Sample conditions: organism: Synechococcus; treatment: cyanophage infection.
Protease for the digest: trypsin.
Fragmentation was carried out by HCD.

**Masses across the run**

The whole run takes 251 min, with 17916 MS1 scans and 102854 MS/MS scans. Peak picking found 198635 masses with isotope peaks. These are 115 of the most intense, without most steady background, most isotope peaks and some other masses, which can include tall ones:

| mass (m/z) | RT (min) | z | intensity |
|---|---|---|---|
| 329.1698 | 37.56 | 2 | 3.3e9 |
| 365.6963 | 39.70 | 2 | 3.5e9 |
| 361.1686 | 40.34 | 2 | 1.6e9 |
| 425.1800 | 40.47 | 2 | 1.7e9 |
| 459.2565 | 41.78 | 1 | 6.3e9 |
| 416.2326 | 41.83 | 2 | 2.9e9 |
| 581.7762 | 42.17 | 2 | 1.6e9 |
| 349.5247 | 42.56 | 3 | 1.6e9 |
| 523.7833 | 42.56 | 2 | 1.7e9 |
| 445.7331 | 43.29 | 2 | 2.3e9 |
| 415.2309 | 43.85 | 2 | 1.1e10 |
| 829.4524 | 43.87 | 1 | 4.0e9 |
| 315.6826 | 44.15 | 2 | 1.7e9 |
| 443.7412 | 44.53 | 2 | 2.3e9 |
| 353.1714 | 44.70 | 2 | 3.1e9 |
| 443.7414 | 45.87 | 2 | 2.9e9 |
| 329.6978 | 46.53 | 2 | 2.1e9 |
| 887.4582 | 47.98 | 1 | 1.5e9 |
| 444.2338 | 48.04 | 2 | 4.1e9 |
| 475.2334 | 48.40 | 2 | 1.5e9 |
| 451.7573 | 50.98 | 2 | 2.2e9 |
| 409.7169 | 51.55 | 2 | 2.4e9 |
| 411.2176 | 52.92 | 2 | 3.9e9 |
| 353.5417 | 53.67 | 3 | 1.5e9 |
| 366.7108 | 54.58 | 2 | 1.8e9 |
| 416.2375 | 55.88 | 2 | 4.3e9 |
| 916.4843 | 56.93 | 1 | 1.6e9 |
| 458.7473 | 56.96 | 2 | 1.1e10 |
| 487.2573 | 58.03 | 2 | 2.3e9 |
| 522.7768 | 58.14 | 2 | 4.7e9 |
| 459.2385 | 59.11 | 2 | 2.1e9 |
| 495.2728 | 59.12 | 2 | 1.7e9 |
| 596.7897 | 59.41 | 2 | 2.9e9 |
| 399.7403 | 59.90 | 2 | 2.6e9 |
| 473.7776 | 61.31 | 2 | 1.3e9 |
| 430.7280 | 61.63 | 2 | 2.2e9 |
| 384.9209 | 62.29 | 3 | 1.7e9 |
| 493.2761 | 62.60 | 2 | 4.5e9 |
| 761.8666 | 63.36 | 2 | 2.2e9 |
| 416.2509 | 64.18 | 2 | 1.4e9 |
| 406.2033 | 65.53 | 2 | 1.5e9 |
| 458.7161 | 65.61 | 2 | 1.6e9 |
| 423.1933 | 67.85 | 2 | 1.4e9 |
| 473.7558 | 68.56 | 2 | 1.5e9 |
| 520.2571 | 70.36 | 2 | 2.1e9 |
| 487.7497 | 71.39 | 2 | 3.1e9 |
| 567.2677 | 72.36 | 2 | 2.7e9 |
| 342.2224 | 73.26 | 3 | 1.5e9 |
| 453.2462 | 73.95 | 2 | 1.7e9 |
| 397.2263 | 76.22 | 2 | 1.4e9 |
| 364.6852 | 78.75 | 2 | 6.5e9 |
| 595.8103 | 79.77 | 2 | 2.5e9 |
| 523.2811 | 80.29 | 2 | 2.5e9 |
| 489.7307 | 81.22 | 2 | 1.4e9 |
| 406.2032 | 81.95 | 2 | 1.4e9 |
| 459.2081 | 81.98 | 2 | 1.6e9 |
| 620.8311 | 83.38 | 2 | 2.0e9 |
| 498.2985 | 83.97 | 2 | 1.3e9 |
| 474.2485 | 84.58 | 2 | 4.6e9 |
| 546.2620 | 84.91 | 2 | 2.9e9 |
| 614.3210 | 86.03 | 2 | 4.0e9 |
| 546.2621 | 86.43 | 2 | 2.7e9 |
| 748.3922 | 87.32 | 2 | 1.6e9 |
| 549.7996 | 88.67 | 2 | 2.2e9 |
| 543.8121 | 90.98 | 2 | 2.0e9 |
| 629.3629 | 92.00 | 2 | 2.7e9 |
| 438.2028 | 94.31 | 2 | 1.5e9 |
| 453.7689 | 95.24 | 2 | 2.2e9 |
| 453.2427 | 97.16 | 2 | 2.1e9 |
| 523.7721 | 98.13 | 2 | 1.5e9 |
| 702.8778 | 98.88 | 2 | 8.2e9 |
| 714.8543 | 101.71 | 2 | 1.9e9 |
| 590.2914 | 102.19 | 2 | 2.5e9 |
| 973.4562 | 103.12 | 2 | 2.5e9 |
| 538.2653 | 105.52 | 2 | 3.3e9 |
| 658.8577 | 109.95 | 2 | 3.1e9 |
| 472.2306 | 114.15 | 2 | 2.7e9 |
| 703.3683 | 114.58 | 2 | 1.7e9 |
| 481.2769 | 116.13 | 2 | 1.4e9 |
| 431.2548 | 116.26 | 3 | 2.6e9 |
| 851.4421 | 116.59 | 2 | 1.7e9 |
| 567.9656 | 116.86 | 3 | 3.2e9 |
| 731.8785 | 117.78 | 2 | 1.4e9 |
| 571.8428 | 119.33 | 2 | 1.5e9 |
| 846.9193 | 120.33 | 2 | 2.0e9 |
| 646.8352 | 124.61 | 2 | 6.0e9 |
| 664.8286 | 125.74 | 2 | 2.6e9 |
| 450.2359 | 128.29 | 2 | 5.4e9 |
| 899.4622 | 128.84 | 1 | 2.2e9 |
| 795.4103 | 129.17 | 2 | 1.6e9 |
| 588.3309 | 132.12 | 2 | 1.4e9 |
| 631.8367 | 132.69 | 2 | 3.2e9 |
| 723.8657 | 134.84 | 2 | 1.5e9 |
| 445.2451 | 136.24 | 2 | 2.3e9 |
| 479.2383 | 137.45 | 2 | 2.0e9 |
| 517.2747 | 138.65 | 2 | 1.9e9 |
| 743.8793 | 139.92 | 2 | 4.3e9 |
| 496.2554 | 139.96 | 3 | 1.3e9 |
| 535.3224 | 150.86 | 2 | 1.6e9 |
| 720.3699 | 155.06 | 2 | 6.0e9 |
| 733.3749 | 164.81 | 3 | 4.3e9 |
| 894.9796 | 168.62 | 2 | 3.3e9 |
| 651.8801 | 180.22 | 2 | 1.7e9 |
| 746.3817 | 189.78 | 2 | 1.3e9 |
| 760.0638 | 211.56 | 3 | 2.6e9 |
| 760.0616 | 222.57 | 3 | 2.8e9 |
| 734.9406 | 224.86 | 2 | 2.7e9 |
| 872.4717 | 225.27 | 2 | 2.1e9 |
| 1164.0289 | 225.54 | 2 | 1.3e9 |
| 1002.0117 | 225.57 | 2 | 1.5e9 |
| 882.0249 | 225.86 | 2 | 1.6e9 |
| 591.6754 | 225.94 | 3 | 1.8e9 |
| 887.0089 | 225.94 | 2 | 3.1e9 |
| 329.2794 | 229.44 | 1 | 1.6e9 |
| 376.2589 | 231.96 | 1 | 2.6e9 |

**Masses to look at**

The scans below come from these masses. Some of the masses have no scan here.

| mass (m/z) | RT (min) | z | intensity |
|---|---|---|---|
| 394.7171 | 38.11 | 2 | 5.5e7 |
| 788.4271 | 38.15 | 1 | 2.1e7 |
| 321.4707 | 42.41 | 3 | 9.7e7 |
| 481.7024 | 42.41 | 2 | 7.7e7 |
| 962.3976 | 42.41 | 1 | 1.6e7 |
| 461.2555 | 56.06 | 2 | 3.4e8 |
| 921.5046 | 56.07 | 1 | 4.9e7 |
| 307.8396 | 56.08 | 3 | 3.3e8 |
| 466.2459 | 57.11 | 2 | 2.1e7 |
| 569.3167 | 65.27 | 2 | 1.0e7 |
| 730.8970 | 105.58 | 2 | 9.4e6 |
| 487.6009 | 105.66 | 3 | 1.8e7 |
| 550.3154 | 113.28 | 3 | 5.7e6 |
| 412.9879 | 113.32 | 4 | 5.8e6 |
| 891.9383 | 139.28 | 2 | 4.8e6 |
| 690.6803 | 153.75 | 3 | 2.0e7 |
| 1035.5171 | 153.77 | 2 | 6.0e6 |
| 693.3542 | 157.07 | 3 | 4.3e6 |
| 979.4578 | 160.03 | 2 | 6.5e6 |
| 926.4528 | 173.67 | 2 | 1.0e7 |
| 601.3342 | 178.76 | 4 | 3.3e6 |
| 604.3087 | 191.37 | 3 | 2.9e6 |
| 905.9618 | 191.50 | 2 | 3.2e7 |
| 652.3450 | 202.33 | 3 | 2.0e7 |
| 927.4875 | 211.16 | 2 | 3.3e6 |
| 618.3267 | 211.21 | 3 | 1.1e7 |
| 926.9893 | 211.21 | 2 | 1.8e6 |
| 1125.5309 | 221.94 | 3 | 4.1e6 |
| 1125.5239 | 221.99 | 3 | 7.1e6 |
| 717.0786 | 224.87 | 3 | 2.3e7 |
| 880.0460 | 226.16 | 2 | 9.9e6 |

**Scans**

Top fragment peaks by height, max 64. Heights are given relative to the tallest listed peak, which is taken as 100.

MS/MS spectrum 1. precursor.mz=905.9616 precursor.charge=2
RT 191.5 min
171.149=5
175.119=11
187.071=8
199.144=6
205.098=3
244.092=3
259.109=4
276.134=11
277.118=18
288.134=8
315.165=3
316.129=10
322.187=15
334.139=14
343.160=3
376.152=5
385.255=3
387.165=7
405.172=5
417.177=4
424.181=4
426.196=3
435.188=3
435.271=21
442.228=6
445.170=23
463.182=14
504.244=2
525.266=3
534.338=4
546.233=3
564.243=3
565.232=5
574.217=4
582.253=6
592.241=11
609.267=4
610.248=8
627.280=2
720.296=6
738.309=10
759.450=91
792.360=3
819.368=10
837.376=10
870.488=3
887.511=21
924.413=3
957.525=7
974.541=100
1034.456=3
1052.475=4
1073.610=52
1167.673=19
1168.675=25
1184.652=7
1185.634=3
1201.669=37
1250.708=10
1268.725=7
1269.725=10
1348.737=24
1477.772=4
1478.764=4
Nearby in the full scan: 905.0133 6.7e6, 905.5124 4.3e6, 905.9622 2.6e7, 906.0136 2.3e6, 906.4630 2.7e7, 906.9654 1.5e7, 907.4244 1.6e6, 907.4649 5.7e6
Annotated peaks:
mz,ion
175.119,y1
322.187,y2
435.271,y3
534.338,y4
759.450,y6
887.511,y7
974.541,y8
1073.610,y9
1201.669,y10
1348.737,y11
1477.772,y12
187.071,b2
334.139,b3
463.182,b4
610.248,b5
738.309,b6
837.376,b7
924.413,b8
1052.475,b9
870.488,y7-NH3
316.129,b3-H2O
445.170,b4-H2O
592.241,b5-H2O
720.296,b6-H2O
819.368,b7-H2O
1034.456,b9-H2O
435.188,a4
582.253,a5
205.098,int GF
259.109,int FE-H2O
276.134,int FQ
277.118,int FE
315.165,int QVS
504.244,int EFQV
1478.764,y12 M+1
Peptide: EGFEFQVSQPQVIFR
How sure: 99%
Alternatives: -

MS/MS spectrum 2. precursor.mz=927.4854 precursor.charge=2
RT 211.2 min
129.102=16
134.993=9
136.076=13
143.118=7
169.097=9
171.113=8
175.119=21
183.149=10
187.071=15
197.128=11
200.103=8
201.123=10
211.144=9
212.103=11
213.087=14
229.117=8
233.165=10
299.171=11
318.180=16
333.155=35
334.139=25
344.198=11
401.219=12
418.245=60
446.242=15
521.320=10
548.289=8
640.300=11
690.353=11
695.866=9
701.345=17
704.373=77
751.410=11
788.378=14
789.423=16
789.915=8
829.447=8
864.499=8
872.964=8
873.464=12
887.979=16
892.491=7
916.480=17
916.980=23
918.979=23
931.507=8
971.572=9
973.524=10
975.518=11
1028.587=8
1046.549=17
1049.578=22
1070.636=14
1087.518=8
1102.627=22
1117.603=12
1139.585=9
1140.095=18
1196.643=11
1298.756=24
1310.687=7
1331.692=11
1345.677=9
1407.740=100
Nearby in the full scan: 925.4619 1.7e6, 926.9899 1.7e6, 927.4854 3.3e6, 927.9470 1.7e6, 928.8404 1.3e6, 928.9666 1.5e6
Annotated peaks:
mz,ion
521.320,y4
751.410,y6
864.499,y7
1049.578,y9
1196.643,y10
1310.687,y11
1407.740,y12
704.373,y12^2
789.423,y14^2
333.155,b4
446.242,b5
129.102,y1-H2O
975.518,y8-NH3
695.866,y12-NH3^2
418.245,a5
299.171,int GQL
318.180,int FGL
Peptide: AGFGLPNFGQLTEAFRK via the M+1 peak
How sure: 90%
Alternatives: -

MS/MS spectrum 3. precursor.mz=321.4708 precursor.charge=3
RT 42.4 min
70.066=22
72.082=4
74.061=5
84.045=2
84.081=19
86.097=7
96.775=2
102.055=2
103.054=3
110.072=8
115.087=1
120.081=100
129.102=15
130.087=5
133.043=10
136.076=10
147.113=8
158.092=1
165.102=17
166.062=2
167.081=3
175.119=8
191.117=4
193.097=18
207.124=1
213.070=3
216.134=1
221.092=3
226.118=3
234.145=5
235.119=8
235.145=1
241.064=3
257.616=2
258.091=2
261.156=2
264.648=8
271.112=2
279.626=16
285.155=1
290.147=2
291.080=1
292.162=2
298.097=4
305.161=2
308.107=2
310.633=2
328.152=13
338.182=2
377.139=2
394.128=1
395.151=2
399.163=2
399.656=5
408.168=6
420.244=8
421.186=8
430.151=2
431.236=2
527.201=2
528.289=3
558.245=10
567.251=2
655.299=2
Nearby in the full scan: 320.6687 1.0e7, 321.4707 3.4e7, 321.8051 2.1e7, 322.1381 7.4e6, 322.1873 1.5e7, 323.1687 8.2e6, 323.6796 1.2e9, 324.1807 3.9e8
Annotated peaks:
mz,ion
147.113,y1
74.061,y1^2
261.156,y2
421.186,y3
558.245,y4
279.626,y4^2
655.299,y5
328.152,y5^2
408.168,y6^2
308.107,b2
129.102,y1-H2O
130.087,y1-NH3
271.112,y4-NH3^2
399.656,y6-NH3^2
207.124,int PH-CO
235.119,int PH
258.091,int C(+57.02)P
298.097,int HC(+57.02)
395.151,int C(+57.02)PH
70.066,Imm-P
84.081,Imm-K-NH3
110.072,Imm-H
120.081,Imm-F
133.043,Imm-C(cam)
Peptide: FC(+57.02)PHC(+57.02)NK
How sure: 99%
Alternatives: -

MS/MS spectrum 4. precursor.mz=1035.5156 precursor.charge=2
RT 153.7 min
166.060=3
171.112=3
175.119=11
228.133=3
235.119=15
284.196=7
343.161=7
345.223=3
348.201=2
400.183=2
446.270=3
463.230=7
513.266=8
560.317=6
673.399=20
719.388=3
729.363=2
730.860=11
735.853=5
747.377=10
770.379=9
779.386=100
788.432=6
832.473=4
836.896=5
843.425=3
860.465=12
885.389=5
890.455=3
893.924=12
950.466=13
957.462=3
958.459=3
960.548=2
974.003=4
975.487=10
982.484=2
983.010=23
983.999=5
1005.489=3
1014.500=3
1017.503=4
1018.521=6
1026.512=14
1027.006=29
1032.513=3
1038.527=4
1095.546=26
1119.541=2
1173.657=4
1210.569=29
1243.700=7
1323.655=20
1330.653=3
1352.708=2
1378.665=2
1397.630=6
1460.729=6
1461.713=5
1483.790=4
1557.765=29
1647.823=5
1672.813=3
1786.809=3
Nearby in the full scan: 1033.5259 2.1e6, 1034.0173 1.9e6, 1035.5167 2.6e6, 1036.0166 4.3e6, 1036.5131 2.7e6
Annotated peaks:
mz,ion
175.119,y1
345.223,y3
446.270,y4
560.317,y5
673.399,y6
788.432,y7
1038.527,y9
1095.546,y10
1210.569,y11
1323.655,y12
1460.729,y13
730.860,y13^2
1557.765,y14
779.386,y14^2
1672.813,y15
836.896,y15^2
1786.809,y16
893.924,y16^2
950.466,y17^2
171.112,b2
284.196,b3
513.266,b5
747.377,b7
860.465,b8
975.487,b9
1032.513,b10
1119.541,b11
1397.630,b13
770.379,y14-H2O^2
729.363,b7-H2O
843.425,b8-NH3
958.459,b9-NH3
1014.500,b10-H2O
719.388,a7
832.473,a8
1026.512,p-H2O^2
1027.006,p-NH3^2
228.133,int IN
235.119,int PH
343.161,int IND
348.201,int PHL
463.230,int DPHL
Peptide: GLINDPHLDGSYDINTGLR
How sure: 99%
Alternatives: -

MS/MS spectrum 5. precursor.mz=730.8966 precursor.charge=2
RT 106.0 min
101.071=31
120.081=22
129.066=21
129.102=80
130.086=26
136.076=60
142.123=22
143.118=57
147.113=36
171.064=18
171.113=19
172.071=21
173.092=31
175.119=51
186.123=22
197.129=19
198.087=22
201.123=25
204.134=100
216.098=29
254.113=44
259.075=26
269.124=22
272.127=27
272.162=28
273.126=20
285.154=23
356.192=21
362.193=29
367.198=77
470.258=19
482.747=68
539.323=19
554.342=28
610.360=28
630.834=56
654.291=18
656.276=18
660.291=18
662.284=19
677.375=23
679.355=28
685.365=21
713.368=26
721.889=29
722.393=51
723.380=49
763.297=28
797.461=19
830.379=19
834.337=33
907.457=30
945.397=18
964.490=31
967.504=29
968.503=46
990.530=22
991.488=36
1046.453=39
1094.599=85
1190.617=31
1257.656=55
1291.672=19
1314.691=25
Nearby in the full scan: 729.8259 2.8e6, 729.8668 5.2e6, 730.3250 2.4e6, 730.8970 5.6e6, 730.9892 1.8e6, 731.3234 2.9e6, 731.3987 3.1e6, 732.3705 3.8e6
Annotated peaks:
mz,ion
147.113,y1
204.134,y2
367.198,y3
907.457,y8
172.071,b2
285.154,b3
554.342,b5
1094.599,b10
1257.656,b11
1314.691,b12
129.102,y1-H2O
130.086,y1-NH3
186.123,y2-H2O
721.889,p-H2O^2
722.393,p-NH3^2
136.076,Imm-Y
Peptide: GNLLRPLNSEYGK
How sure: 99%
Alternatives: -

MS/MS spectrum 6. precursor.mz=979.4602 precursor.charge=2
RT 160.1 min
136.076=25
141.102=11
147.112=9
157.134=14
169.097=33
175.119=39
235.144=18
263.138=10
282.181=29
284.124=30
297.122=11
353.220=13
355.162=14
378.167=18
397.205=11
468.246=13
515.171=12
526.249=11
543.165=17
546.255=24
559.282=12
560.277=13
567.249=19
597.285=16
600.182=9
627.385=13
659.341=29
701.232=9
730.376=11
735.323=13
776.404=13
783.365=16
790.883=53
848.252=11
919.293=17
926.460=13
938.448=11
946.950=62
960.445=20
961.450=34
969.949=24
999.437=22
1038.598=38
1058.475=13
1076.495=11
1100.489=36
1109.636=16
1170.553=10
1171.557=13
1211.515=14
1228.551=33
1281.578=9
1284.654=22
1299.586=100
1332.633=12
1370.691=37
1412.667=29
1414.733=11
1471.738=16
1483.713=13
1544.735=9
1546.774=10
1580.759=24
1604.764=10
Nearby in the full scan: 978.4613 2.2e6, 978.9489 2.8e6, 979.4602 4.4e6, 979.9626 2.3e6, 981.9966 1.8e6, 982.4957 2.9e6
Annotated peaks:
mz,ion
147.112,y1
526.249,y4
597.285,y5
783.365,y6
999.437,y8
1100.489,y9
1228.551,y10
1299.586,y11
1412.667,y12
1483.713,y13
1580.759,y14
790.883,y14^2
263.138,b2
378.167,b3
546.255,b5
659.341,b6
730.376,b7
1211.515,y10-NH3
1281.578,y11-H2O
235.144,a2
141.102,int PA-CO
169.097,int PA
282.181,int PAI
284.124,int DPA
353.220,int PAIA
397.205,int DPAI
136.076,Imm-Y
Peptide: VYDPAIAQTSEWADYTK
How sure: 99%
Alternatives: -

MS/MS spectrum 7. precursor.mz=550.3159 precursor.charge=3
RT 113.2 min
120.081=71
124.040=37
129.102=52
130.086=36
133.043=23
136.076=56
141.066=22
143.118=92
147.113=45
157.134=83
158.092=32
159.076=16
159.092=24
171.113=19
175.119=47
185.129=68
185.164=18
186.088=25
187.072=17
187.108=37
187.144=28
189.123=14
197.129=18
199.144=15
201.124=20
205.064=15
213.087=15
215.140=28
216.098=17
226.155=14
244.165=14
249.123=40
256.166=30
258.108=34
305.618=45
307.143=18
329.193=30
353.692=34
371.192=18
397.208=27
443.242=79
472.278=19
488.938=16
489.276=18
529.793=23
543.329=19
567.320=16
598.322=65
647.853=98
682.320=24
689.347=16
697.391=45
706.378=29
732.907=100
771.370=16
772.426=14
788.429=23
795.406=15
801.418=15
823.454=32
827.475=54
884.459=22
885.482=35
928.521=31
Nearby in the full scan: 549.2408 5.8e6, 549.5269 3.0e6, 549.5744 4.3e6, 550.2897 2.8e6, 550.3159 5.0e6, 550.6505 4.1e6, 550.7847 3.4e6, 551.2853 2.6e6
Annotated peaks:
mz,ion
175.119,y1
329.193,y3
472.278,y8^2
529.793,y9^2
598.322,y10^2
647.853,y11^2
697.391,y12^2
732.907,y13^2
488.938,y13^3
185.129,b2
256.166,b3
353.692,b7^2
158.092,y1-NH3
157.134,a2
120.081,Imm-F
489.276,y13^3 M+1
Peptide: ALAVVHDTFRPIPGR
How sure: 99%
Alternatives: -

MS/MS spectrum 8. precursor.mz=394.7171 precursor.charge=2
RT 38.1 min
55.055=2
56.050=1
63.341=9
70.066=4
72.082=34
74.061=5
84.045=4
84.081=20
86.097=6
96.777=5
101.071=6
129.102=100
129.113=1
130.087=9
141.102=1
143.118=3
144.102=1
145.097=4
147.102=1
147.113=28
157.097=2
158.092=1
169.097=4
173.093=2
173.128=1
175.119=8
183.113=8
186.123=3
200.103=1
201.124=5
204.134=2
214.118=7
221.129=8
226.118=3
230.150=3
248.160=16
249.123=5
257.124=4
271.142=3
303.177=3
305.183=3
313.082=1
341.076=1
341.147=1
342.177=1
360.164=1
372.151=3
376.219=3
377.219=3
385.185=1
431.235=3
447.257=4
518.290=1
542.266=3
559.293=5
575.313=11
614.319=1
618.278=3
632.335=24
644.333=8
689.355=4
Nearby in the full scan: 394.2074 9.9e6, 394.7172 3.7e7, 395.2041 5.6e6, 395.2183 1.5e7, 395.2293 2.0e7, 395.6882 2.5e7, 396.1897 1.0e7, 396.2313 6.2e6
Annotated peaks:
mz,ion
147.113,y1
248.160,y2
376.219,y3
447.257,y4
518.290,y5
575.313,y6
632.335,y7
157.097,b1
214.118,b2
271.142,b3
342.177,b4
130.087,y1-NH3
230.150,y2-H2O
614.319,y7-H2O
129.102,a1
186.123,a2
200.103,int AQ
257.124,int GGAA
72.082,Imm-V
74.061,Imm-T
84.045,Imm-Q-NH3
84.081,Imm-K-NH3
101.071,Imm-Q
Peptide: (+57.02)-VGGAAQTK
How sure: 85%
Alternatives: -

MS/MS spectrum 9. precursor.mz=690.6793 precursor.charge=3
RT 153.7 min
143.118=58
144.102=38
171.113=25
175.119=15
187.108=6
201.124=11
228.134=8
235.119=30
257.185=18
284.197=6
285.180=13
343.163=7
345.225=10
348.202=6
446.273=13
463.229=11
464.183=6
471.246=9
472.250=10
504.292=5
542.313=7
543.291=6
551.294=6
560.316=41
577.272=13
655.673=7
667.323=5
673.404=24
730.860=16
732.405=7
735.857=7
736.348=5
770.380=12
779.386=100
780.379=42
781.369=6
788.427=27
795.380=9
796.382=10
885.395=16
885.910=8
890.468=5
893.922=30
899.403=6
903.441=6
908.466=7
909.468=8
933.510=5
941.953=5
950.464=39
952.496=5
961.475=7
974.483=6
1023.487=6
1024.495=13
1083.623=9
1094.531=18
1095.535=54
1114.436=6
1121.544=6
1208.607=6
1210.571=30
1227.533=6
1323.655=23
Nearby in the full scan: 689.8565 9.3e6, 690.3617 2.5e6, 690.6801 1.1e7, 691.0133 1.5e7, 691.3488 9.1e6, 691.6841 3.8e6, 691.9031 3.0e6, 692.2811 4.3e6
The same neutral mass as scan 4, in a different charge state and at about the same time. Shared peaks include that scan's y7, y10, y11, y12, y13^2, y14^2, y16^2 and y17^2.
Annotated peaks:
mz,ion
175.119,y1
345.225,y3
446.273,y4
560.316,y5
673.404,y6
788.427,y7
1095.535,y10
1210.571,y11
1323.655,y12
730.860,y13^2
779.386,y14^2
893.922,y16^2
950.464,y17^2
171.113,b2
284.197,b3
543.291,y5-NH3
770.380,y14-H2O^2
941.953,y17-NH3^2
143.118,a2
228.134,int IN
235.119,int PH
343.163,int IND
348.202,int PHL
463.229,int DPHL
Peptide: GLINDPHLDGSYDINTGLR
How sure: 99%
Alternatives: -

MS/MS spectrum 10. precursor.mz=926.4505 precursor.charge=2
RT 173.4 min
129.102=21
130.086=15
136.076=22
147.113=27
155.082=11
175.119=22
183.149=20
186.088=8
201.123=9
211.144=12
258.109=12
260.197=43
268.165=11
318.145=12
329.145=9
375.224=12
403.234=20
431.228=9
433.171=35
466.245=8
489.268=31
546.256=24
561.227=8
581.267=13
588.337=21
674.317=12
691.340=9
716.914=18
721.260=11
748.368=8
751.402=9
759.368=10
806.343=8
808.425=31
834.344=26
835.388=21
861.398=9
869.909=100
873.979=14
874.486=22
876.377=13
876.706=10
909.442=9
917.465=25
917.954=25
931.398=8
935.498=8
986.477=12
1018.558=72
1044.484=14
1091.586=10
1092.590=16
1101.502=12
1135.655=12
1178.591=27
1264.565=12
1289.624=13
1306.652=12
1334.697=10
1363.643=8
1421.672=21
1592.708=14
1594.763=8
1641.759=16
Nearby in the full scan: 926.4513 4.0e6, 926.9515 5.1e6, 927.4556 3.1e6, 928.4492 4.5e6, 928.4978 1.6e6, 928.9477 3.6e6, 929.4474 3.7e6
Annotated peaks:
mz,ion
147.113,y1
260.197,y2
375.224,y3
489.268,y4
588.337,y5
751.402,y6
808.425,y7
1018.558,y9
1178.591,y10
1421.672,y12
1641.759,y14
869.909,y15^2
211.144,b2
268.165,b3
431.228,b4
674.317,b6
834.344,b7
931.398,b8
1044.484,b9
1101.502,b10
1264.565,b11
1363.643,b12
1592.708,b14
129.102,y1-H2O
130.086,y1-NH3
1289.624,y11-H2O
861.398,y15-NH3^2
183.149,a2
403.234,a4
155.082,int PG
318.145,int PGY
329.145,int VND
561.227,int PGYNE
721.260,int PGYNEC(+57.02)
136.076,Imm-Y
Peptide: LPGYNEC(+57.02)PLGYVNDLK
How sure: 99%
Alternatives: -

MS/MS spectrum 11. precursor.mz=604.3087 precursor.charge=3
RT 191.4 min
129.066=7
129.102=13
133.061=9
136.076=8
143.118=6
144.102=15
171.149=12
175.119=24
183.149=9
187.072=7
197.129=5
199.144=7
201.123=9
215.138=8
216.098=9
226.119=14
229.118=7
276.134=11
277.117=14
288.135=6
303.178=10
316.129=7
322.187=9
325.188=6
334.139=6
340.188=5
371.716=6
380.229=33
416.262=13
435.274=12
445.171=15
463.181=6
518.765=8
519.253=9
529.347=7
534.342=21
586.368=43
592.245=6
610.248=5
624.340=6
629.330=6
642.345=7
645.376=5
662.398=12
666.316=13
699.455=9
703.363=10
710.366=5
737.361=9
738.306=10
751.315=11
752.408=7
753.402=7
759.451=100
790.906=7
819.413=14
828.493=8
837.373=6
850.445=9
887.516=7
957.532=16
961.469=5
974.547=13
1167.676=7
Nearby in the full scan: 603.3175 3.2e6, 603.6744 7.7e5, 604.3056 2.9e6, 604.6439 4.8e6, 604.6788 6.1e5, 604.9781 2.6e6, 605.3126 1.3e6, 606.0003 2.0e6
The same neutral mass as scan 1, in a different charge state and at about the same time. The peaks in common include scan 1's b7, y1, y2, y3, y4, y6, y7 and y8.
Annotated peaks:
mz,ion
175.119,y1
322.187,y2
435.274,y3
534.342,y4
662.398,y5
759.451,y6
380.229,y6^2
887.516,y7
974.547,y8
187.072,b2
334.139,b3
463.181,b4
610.248,b5
738.306,b6
837.373,b7
645.376,y5-NH3
371.716,y6-NH3^2
316.129,b3-H2O
445.171,b4-H2O
592.245,b5-H2O
216.098,int SQ
226.119,int QP
276.134,int FQ
277.117,int FE
325.188,int PQV
Peptide: EGFEFQVSQPQVIFR
How sure: 99%
Alternatives: -

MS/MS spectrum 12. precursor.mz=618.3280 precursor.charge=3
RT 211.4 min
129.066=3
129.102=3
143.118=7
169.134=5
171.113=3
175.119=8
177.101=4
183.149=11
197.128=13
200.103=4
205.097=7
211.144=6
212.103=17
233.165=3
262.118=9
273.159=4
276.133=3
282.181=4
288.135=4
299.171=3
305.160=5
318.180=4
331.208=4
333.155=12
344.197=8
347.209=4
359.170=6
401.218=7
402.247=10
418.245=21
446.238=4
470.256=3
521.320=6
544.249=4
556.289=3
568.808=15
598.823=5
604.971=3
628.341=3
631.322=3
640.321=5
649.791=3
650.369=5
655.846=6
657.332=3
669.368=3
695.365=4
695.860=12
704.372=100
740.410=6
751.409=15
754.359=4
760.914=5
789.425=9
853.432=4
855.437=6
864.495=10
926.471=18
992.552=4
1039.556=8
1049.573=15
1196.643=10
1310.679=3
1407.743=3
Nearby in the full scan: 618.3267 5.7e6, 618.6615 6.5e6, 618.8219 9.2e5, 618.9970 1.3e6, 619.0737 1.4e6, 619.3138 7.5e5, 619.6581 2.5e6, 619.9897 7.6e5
Annotated peaks:
mz,ion
521.320,y4
751.409,y6
864.495,y7
992.552,y8
1049.573,y9
1196.643,y10
598.823,y10^2
1310.679,y11
655.846,y11^2
1407.743,y12
704.372,y12^2
760.914,y13^2
789.425,y14^2
129.066,b2
276.133,b3
333.155,b4
446.238,b5
657.332,b7
129.102,y1-H2O
695.365,y12-H2O^2
695.860,y12-NH3^2
305.160,a4
418.245,a5
143.118,int GL-CO
171.113,int GL
177.101,int GF-CO
183.149,int LP-CO
205.097,int GF
211.144,int LP
212.103,int PN
262.118,int NF
299.171,int GQL
318.180,int FGL
359.170,int PNF
544.249,int PNFGQ
Peptide: AGFGLPNFGQLTEAFRK
How sure: 99%
Alternatives: -

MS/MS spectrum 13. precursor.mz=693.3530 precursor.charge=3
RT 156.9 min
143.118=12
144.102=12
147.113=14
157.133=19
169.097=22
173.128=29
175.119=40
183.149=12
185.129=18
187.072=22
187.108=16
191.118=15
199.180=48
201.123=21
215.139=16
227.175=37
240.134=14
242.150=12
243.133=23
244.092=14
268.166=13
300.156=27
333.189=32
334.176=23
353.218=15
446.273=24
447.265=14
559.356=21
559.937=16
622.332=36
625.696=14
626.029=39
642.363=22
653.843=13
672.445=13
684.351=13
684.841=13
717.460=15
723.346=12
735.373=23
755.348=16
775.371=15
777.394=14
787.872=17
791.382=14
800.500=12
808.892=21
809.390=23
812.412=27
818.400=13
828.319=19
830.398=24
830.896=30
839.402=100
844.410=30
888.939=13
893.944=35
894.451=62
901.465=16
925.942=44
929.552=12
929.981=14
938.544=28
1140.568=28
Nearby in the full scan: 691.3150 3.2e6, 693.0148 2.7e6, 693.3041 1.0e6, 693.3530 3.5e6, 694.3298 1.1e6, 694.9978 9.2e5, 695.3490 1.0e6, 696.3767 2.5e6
Annotated peaks:
mz,ion
175.119,y1
894.451,y7
653.843,y11^2
735.373,y12^2
808.892,y13^2
844.410,y14^2
925.942,y15^2
227.175,b2
812.412,y14-CH4SO^2
893.944,y15-CH4SO^2
199.180,a2
300.156,int ELG
809.390,y13^2 M+1
Peptide: ILYAM(+15.99)YELGLTSDRPYR via the M+1 peak
How sure: 90%
Alternatives: -

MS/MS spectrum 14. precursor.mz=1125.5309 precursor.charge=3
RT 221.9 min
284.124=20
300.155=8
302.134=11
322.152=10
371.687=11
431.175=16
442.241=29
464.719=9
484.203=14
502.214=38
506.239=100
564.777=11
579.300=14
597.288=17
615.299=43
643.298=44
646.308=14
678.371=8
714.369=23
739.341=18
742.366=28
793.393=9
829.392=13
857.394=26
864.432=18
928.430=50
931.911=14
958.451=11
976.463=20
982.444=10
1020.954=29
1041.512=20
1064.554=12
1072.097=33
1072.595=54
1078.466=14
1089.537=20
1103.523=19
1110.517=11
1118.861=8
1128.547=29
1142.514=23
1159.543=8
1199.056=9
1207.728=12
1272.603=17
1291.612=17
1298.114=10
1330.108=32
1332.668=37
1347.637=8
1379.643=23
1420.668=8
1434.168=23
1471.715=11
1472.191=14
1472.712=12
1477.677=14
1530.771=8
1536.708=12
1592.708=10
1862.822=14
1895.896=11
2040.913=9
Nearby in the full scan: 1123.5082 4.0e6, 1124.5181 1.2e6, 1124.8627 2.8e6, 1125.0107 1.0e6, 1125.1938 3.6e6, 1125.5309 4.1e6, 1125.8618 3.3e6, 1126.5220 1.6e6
Annotated peaks:
mz,ion
1272.603,y22^2
1330.108,y23^2
1379.643,y24^2
1471.715,y26^2
302.134,b3
431.175,b4
502.214,b5
615.299,b6
714.369,b7
829.392,b8
284.124,b3-H2O
484.203,b5-H2O
597.288,b6-H2O
1118.861,p-H2O^3
300.155,int VEA
322.152,int HPS
Peptide: DSVEALVDYMKDPTSYDGEYSIADVHPSLR via the M+2 peak
How sure: 60%
Alternatives: -

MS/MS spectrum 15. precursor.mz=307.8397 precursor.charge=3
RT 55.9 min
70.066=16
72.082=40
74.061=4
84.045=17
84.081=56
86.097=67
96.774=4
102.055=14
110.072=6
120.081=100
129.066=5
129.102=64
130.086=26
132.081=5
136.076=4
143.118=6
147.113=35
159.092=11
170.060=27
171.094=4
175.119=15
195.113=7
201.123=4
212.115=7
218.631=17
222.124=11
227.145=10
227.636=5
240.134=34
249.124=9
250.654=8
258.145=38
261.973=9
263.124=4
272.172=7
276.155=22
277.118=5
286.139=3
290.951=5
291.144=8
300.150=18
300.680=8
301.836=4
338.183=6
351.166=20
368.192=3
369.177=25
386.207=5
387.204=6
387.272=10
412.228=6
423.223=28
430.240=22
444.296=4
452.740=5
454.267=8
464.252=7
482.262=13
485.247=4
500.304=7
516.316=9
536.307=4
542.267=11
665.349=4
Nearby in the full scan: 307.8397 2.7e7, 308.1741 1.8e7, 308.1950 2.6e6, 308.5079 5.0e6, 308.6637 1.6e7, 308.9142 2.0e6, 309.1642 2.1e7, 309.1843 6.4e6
Annotated peaks:
mz,ion
147.113,y1
74.061,y1^2
276.155,y2
423.223,y3
212.115,y3^2
536.307,y4
665.349,y5
386.207,b3
129.102,y1-H2O
130.086,y1-NH3
258.145,y2-H2O
240.134,b2-NH3
120.081,b2-H2O^2
368.192,b3-H2O
369.177,b3-NH3
482.262,b4-NH3
301.836,p-H2O^3
249.124,int FE-CO
277.118,int FE
84.045,Imm-E-H2O
84.081,Imm-K-NH3
86.097,Imm-L/I
102.055,Imm-E
Peptide: QKELFEK
How sure: 99%
Alternatives: -

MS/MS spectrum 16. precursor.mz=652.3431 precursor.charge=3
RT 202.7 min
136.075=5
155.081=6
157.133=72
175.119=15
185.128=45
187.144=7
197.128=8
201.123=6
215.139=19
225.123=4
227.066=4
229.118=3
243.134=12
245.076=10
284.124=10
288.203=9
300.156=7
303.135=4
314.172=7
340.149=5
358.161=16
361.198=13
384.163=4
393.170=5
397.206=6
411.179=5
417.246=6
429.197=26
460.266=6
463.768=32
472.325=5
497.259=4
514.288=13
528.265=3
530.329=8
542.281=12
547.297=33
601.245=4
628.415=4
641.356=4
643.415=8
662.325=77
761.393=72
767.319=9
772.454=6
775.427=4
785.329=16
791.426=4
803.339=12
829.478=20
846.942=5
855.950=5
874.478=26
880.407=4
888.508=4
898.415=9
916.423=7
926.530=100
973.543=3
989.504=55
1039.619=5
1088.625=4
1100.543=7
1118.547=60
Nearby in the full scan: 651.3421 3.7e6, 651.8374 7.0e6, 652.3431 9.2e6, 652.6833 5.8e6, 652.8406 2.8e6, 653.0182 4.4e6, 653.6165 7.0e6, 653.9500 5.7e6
Annotated peaks:
mz,ion
175.119,y1
288.203,y2
417.246,y3
530.329,y4
643.415,y5
772.454,y6
829.478,y7
926.530,y8
463.768,y8^2
1039.619,y9
243.134,b2
358.161,b3
429.197,b4
601.245,b6
803.339,b8
916.423,b9
225.123,b2-H2O
340.149,b3-H2O
785.329,b8-H2O
898.415,b9-H2O
215.139,a2
284.124,int PGE
300.156,int GEL
397.206,int LPGE
Peptide: VE(+14.02)DAGDTTLLPGELIELR
How sure: 65%
Alternatives: VED(+14.02)AGDTTLLPGELIELR [25%]

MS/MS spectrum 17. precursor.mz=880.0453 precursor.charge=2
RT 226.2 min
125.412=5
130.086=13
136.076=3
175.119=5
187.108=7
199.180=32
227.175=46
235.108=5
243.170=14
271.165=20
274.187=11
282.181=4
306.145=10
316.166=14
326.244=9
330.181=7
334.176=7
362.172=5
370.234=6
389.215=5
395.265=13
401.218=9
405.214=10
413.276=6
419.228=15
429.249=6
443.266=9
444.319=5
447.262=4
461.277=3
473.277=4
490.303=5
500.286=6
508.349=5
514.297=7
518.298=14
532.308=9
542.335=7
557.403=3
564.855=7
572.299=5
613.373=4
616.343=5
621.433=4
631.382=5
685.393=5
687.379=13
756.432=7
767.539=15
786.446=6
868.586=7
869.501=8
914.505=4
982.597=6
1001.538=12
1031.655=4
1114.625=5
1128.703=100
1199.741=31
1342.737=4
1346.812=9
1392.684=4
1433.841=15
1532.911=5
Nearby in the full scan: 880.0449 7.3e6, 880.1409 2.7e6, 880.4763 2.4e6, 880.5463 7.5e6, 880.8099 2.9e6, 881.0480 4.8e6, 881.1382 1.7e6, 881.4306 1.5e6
Annotated peaks:
mz,ion
444.319,y4
557.403,y5
767.539,y7
868.586,y8
1031.655,y9
1128.703,y10
564.855,y10^2
1199.741,y11
1346.812,y12
1433.841,y13
1532.911,y14
227.175,b2
326.244,b3
413.276,b4
631.382,b6
130.086,y1-NH3
243.170,y2-NH3
395.265,b4-H2O
542.335,b5-H2O
613.373,b6-H2O
199.180,a2
187.108,int VS
235.108,int SF
306.145,int SFA
316.166,int FAP
334.176,int VSF
362.172,int PYT
405.214,int VSFA
447.262,int LVSF
508.349,int PLLAL
621.433,int PLLALL
685.393,int PYTPLL
136.076,Imm-Y
Peptide: LLVSFAPYTPLLALLK
How sure: 95%
Alternatives: LIVSFAPYTPLLALLK [5%]

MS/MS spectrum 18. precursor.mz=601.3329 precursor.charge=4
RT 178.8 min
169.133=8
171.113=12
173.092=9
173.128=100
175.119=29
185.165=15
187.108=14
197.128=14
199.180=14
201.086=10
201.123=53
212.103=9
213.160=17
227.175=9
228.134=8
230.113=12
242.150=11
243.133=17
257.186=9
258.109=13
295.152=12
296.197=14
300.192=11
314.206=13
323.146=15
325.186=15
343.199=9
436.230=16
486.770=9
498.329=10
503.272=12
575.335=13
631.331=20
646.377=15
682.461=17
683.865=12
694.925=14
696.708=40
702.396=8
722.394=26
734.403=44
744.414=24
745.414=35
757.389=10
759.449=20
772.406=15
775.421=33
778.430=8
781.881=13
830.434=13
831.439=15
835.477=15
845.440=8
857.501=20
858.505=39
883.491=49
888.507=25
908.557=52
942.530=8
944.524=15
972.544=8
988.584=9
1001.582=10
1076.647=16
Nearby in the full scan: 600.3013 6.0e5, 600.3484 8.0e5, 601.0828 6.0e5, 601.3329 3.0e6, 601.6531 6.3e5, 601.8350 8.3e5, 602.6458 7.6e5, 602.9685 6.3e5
Annotated peaks:
mz,ion
175.119,y1
575.335,y6
722.394,y7
835.477,y8
972.544,y9
486.770,y9^2
778.430,y15^2
883.491,y17^2
696.708,y21^3
734.403,y22^3
201.123,b2
314.206,b3
296.197,b3-H2O
775.421,b16-NH3^2
173.128,a2
242.150,int IGA
323.146,int GAGH
Peptide: SLIGAGHPILQAAAEHLFSAGGKR via the M+1 peak
How sure: 90%
Alternatives: -

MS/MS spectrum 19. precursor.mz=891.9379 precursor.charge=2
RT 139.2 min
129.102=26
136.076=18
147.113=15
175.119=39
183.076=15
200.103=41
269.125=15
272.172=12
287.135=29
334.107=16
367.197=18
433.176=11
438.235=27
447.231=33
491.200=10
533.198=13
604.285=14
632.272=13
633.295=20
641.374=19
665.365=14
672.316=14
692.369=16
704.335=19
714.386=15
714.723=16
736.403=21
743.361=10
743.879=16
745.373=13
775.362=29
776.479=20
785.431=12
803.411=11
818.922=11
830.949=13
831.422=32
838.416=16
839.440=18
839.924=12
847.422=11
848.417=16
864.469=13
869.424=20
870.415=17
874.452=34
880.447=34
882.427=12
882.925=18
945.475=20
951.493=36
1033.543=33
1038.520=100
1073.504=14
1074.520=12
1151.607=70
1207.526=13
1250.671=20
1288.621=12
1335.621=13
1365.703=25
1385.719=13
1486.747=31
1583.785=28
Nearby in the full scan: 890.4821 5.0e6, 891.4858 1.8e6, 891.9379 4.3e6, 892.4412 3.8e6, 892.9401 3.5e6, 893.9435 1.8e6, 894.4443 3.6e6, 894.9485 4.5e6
Annotated peaks:
mz,ion
147.113,y1
367.197,y3
438.235,y4
665.365,y6
736.403,y7
951.493,y9
1038.520,y10
1151.607,y11
1250.671,y12
1365.703,y13
1583.785,y15
200.103,b2
287.135,b3
533.198,b5
632.272,b6
129.102,y1-H2O
847.422,y8-NH3
183.076,b2-NH3
269.125,b3-H2O
882.925,p-H2O^2
334.107,int SMD
433.176,int SMDV
136.076,Imm-Y
Peptide: AQSMDVLSSQANIAGYK
How sure: 99%
Alternatives: -

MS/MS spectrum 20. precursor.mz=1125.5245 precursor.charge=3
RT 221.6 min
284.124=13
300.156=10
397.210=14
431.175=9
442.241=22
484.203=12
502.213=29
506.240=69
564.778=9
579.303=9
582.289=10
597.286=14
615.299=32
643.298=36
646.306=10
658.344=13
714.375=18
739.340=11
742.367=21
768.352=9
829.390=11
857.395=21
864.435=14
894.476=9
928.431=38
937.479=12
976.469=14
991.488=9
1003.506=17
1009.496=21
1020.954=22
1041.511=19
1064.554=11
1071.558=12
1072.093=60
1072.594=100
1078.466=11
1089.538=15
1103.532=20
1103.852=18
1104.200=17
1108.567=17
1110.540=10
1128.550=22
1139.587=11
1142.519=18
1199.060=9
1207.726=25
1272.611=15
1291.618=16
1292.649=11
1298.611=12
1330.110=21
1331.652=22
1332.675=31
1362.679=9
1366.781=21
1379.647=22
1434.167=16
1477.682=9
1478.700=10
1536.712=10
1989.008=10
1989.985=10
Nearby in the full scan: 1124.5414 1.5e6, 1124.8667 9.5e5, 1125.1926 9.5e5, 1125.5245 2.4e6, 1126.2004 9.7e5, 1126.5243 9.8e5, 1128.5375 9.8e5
Annotated peaks:
mz,ion
894.476,y8
1272.611,y22^2
1330.110,y23^2
1379.647,y24^2
431.175,b4
502.213,b5
615.299,b6
714.375,b7
829.390,b8
284.124,b3-H2O
484.203,b5-H2O
597.286,b6-H2O
Peptide: DSVEALVDYMKDPTSYDGEYSIADVHPSLR via the M+2 peak
How sure: 60%
Alternatives: -

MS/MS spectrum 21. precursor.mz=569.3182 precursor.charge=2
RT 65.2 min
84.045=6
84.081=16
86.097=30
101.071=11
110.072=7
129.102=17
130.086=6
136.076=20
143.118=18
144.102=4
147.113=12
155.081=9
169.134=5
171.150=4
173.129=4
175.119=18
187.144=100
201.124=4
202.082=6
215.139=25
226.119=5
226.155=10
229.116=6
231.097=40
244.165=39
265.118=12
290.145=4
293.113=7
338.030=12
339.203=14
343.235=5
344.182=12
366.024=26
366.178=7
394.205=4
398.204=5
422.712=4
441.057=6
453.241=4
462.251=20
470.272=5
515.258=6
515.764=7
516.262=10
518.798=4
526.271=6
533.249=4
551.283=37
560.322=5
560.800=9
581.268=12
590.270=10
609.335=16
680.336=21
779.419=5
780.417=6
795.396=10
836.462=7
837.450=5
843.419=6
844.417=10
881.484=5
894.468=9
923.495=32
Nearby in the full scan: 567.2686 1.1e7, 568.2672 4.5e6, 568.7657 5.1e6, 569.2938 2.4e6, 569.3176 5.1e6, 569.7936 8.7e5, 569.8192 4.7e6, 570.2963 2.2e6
Annotated peaks:
mz,ion
147.113,y1
244.165,y2
343.235,y3
609.335,y5
836.462,y7
201.124,b2
795.396,b7
398.204,b7^2
894.468,b8
129.102,y1-H2O
130.086,y1-NH3
226.155,y2-H2O
173.129,a2
560.800,p-NH3^2
366.178,int HEV
84.045,Imm-E-H2O
84.081,Imm-K-NH3
86.097,Imm-L/I
110.072,Imm-H
Peptide: SLTNIHEVPK
How sure: 99%
Alternatives: -

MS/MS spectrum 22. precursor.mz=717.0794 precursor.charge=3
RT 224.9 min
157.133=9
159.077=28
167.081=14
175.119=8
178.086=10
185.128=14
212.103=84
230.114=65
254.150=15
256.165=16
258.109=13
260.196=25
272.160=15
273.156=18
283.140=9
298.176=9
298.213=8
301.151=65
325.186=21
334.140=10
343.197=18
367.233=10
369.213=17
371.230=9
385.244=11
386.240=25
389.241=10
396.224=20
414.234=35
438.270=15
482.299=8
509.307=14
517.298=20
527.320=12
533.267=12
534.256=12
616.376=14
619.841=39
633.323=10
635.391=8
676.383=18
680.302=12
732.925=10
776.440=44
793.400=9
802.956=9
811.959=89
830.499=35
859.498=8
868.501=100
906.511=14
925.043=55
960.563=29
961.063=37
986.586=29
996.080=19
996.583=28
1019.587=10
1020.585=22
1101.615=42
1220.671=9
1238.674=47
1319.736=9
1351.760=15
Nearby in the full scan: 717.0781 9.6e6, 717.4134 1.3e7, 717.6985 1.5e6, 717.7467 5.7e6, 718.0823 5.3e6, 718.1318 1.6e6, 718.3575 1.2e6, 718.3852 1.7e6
Annotated peaks: -
Peptide: none found

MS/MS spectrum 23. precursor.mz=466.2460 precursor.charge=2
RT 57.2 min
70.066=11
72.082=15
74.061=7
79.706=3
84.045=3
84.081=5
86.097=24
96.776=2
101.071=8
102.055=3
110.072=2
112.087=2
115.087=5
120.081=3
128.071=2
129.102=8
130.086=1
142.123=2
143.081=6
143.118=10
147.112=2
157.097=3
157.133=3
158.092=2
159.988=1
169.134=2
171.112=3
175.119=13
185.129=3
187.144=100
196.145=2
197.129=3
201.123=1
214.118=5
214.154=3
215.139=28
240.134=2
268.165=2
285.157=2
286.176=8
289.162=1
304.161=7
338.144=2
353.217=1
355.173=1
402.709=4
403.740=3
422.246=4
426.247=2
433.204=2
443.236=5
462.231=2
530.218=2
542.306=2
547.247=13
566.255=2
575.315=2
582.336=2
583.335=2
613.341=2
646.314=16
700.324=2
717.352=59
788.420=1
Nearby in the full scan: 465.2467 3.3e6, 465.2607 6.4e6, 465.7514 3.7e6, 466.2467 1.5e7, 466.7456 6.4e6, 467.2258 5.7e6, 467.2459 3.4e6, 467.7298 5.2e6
Annotated peaks:
mz,ion
175.119,y1
304.161,y2
433.204,y3
547.247,y4
646.314,y5
717.352,y6
215.139,b2
286.176,b3
158.092,y1-NH3
530.218,y4-NH3
700.324,y6-NH3
197.129,b2-H2O
268.165,b3-H2O
74.061,a1
187.144,a2
143.118,int AV-CO
157.133,int LA-CO
171.112,int AV
185.129,int LA
214.118,int VN
285.157,int AVN
72.082,Imm-V
84.045,Imm-E-H2O
86.097,Imm-L/I
102.055,Imm-E
112.087,Imm-R-NH3
Peptide: TLAVNEER
How sure: 99%
Alternatives: -

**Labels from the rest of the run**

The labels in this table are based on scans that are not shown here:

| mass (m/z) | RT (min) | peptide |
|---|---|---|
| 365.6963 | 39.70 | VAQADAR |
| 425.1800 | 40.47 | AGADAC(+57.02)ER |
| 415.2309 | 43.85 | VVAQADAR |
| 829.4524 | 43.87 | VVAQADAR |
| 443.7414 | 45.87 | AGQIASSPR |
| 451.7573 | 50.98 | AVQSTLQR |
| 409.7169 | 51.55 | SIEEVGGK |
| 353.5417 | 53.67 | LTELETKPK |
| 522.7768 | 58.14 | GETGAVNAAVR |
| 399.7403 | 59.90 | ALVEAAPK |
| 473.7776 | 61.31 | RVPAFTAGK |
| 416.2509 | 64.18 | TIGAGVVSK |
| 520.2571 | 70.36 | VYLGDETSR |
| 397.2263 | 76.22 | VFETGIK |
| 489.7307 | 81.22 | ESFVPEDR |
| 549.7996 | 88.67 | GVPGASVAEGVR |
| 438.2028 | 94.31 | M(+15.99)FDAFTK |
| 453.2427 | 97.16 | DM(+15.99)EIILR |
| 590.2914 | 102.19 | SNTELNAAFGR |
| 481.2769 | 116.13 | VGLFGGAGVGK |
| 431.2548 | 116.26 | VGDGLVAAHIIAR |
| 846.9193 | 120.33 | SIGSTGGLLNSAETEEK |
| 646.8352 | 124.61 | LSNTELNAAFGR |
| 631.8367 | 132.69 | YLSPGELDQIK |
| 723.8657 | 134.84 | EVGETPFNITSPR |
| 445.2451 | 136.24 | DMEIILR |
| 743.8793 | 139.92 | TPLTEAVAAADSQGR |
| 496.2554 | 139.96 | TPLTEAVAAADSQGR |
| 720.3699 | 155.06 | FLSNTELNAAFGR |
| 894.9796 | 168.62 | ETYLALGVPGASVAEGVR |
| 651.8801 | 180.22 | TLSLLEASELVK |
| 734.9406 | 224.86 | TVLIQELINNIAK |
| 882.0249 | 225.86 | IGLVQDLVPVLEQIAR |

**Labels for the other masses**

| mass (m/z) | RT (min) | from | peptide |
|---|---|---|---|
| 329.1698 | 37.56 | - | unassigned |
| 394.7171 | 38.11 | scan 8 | (+57.02)-VGGAAQTK |
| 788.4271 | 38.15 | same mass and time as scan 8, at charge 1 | (+57.02)-VGGAAQTK |
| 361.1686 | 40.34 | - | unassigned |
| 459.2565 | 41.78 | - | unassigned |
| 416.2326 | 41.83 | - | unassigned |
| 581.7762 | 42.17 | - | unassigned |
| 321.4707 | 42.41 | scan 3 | FC(+57.02)PHC(+57.02)NK |
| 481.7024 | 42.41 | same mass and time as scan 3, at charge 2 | FC(+57.02)PHC(+57.02)NK |
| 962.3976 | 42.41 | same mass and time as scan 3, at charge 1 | FC(+57.02)PHC(+57.02)NK |
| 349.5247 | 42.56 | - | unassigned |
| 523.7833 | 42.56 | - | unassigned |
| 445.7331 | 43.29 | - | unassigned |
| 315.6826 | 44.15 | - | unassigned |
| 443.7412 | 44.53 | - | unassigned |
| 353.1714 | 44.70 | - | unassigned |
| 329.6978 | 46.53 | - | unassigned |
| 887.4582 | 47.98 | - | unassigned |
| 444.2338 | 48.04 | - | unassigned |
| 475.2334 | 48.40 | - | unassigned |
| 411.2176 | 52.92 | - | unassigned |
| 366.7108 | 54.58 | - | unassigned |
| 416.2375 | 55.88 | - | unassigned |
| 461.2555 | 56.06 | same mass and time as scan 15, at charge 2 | QKELFEK |
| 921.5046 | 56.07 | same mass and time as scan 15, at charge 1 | QKELFEK |
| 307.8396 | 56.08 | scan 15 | QKELFEK |
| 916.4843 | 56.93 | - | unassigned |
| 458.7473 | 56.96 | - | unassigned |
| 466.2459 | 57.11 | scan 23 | TLAVNEER |
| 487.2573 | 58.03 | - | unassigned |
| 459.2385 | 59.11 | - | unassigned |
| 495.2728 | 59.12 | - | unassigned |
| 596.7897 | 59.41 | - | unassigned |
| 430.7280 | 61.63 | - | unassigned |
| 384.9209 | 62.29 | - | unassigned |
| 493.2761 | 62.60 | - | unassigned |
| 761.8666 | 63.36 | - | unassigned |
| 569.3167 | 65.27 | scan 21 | SLTNIHEVPK |
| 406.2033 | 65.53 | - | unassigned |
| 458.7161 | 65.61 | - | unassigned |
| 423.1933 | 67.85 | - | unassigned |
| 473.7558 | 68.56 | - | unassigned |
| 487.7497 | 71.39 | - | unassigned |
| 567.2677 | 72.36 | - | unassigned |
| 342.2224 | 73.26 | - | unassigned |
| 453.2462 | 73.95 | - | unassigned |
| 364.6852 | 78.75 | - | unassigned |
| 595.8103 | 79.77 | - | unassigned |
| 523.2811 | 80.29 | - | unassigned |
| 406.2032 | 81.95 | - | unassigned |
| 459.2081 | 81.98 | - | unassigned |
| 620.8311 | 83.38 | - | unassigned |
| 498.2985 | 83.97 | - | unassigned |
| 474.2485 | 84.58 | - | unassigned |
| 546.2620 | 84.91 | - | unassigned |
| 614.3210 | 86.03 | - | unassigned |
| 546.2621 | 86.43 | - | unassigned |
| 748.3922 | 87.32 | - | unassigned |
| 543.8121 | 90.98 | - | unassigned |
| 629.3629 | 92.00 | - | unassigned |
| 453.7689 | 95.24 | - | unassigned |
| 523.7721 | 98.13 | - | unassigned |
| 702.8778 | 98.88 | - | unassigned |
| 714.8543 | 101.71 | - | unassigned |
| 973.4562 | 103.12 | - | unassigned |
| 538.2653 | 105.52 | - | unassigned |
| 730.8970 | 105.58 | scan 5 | GNLLRPLNSEYGK |
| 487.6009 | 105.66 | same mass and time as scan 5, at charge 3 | GNLLRPLNSEYGK |
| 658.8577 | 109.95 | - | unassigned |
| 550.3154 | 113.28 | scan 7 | ALAVVHDTFRPIPGR |
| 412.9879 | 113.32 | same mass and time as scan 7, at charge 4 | ALAVVHDTFRPIPGR |
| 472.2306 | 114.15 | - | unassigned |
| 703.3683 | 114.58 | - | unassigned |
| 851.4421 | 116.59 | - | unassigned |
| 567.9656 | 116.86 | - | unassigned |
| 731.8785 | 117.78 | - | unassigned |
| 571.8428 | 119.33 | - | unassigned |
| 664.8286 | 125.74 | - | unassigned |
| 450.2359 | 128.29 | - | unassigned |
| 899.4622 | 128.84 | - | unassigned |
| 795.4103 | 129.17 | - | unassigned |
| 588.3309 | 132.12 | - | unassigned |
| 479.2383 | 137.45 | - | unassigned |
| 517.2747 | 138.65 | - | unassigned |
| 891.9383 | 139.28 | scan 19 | AQSMDVLSSQANIAGYK |
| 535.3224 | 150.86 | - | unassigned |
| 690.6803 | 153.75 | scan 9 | GLINDPHLDGSYDINTGLR |
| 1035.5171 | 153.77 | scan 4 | GLINDPHLDGSYDINTGLR |
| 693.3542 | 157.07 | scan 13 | ILYAM(+15.99)YELGLTSDRPYR via the M+1 peak |
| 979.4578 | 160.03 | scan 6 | VYDPAIAQTSEWADYTK |
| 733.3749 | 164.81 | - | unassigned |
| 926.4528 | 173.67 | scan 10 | LPGYNEC(+57.02)PLGYVNDLK |
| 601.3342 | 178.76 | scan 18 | SLIGAGHPILQAAAEHLFSAGGKR via the M+1 peak |
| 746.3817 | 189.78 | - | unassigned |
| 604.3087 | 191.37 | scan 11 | EGFEFQVSQPQVIFR |
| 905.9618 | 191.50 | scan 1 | EGFEFQVSQPQVIFR |
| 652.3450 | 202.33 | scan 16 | VE(+14.02)DAGDTTLLPGELIELR (site uncertain) |
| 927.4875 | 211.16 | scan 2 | AGFGLPNFGQLTEAFRK via the M+1 peak |
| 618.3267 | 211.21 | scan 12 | AGFGLPNFGQLTEAFRK |
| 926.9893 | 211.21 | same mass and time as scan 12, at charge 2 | AGFGLPNFGQLTEAFRK |
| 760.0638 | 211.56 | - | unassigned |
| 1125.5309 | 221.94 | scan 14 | DSVEALVDYMKDPTSYDGEYSIADVHPSLR via the M+2 peak (uncertain) |
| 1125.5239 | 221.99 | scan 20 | DSVEALVDYMKDPTSYDGEYSIADVHPSLR via the M+2 peak (uncertain) |
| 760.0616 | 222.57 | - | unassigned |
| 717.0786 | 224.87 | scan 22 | unassigned |
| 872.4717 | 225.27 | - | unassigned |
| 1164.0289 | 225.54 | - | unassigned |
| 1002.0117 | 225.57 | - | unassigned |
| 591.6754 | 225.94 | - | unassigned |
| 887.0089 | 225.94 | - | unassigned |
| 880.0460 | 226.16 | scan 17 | LLVSFAPYTPLLALLK |
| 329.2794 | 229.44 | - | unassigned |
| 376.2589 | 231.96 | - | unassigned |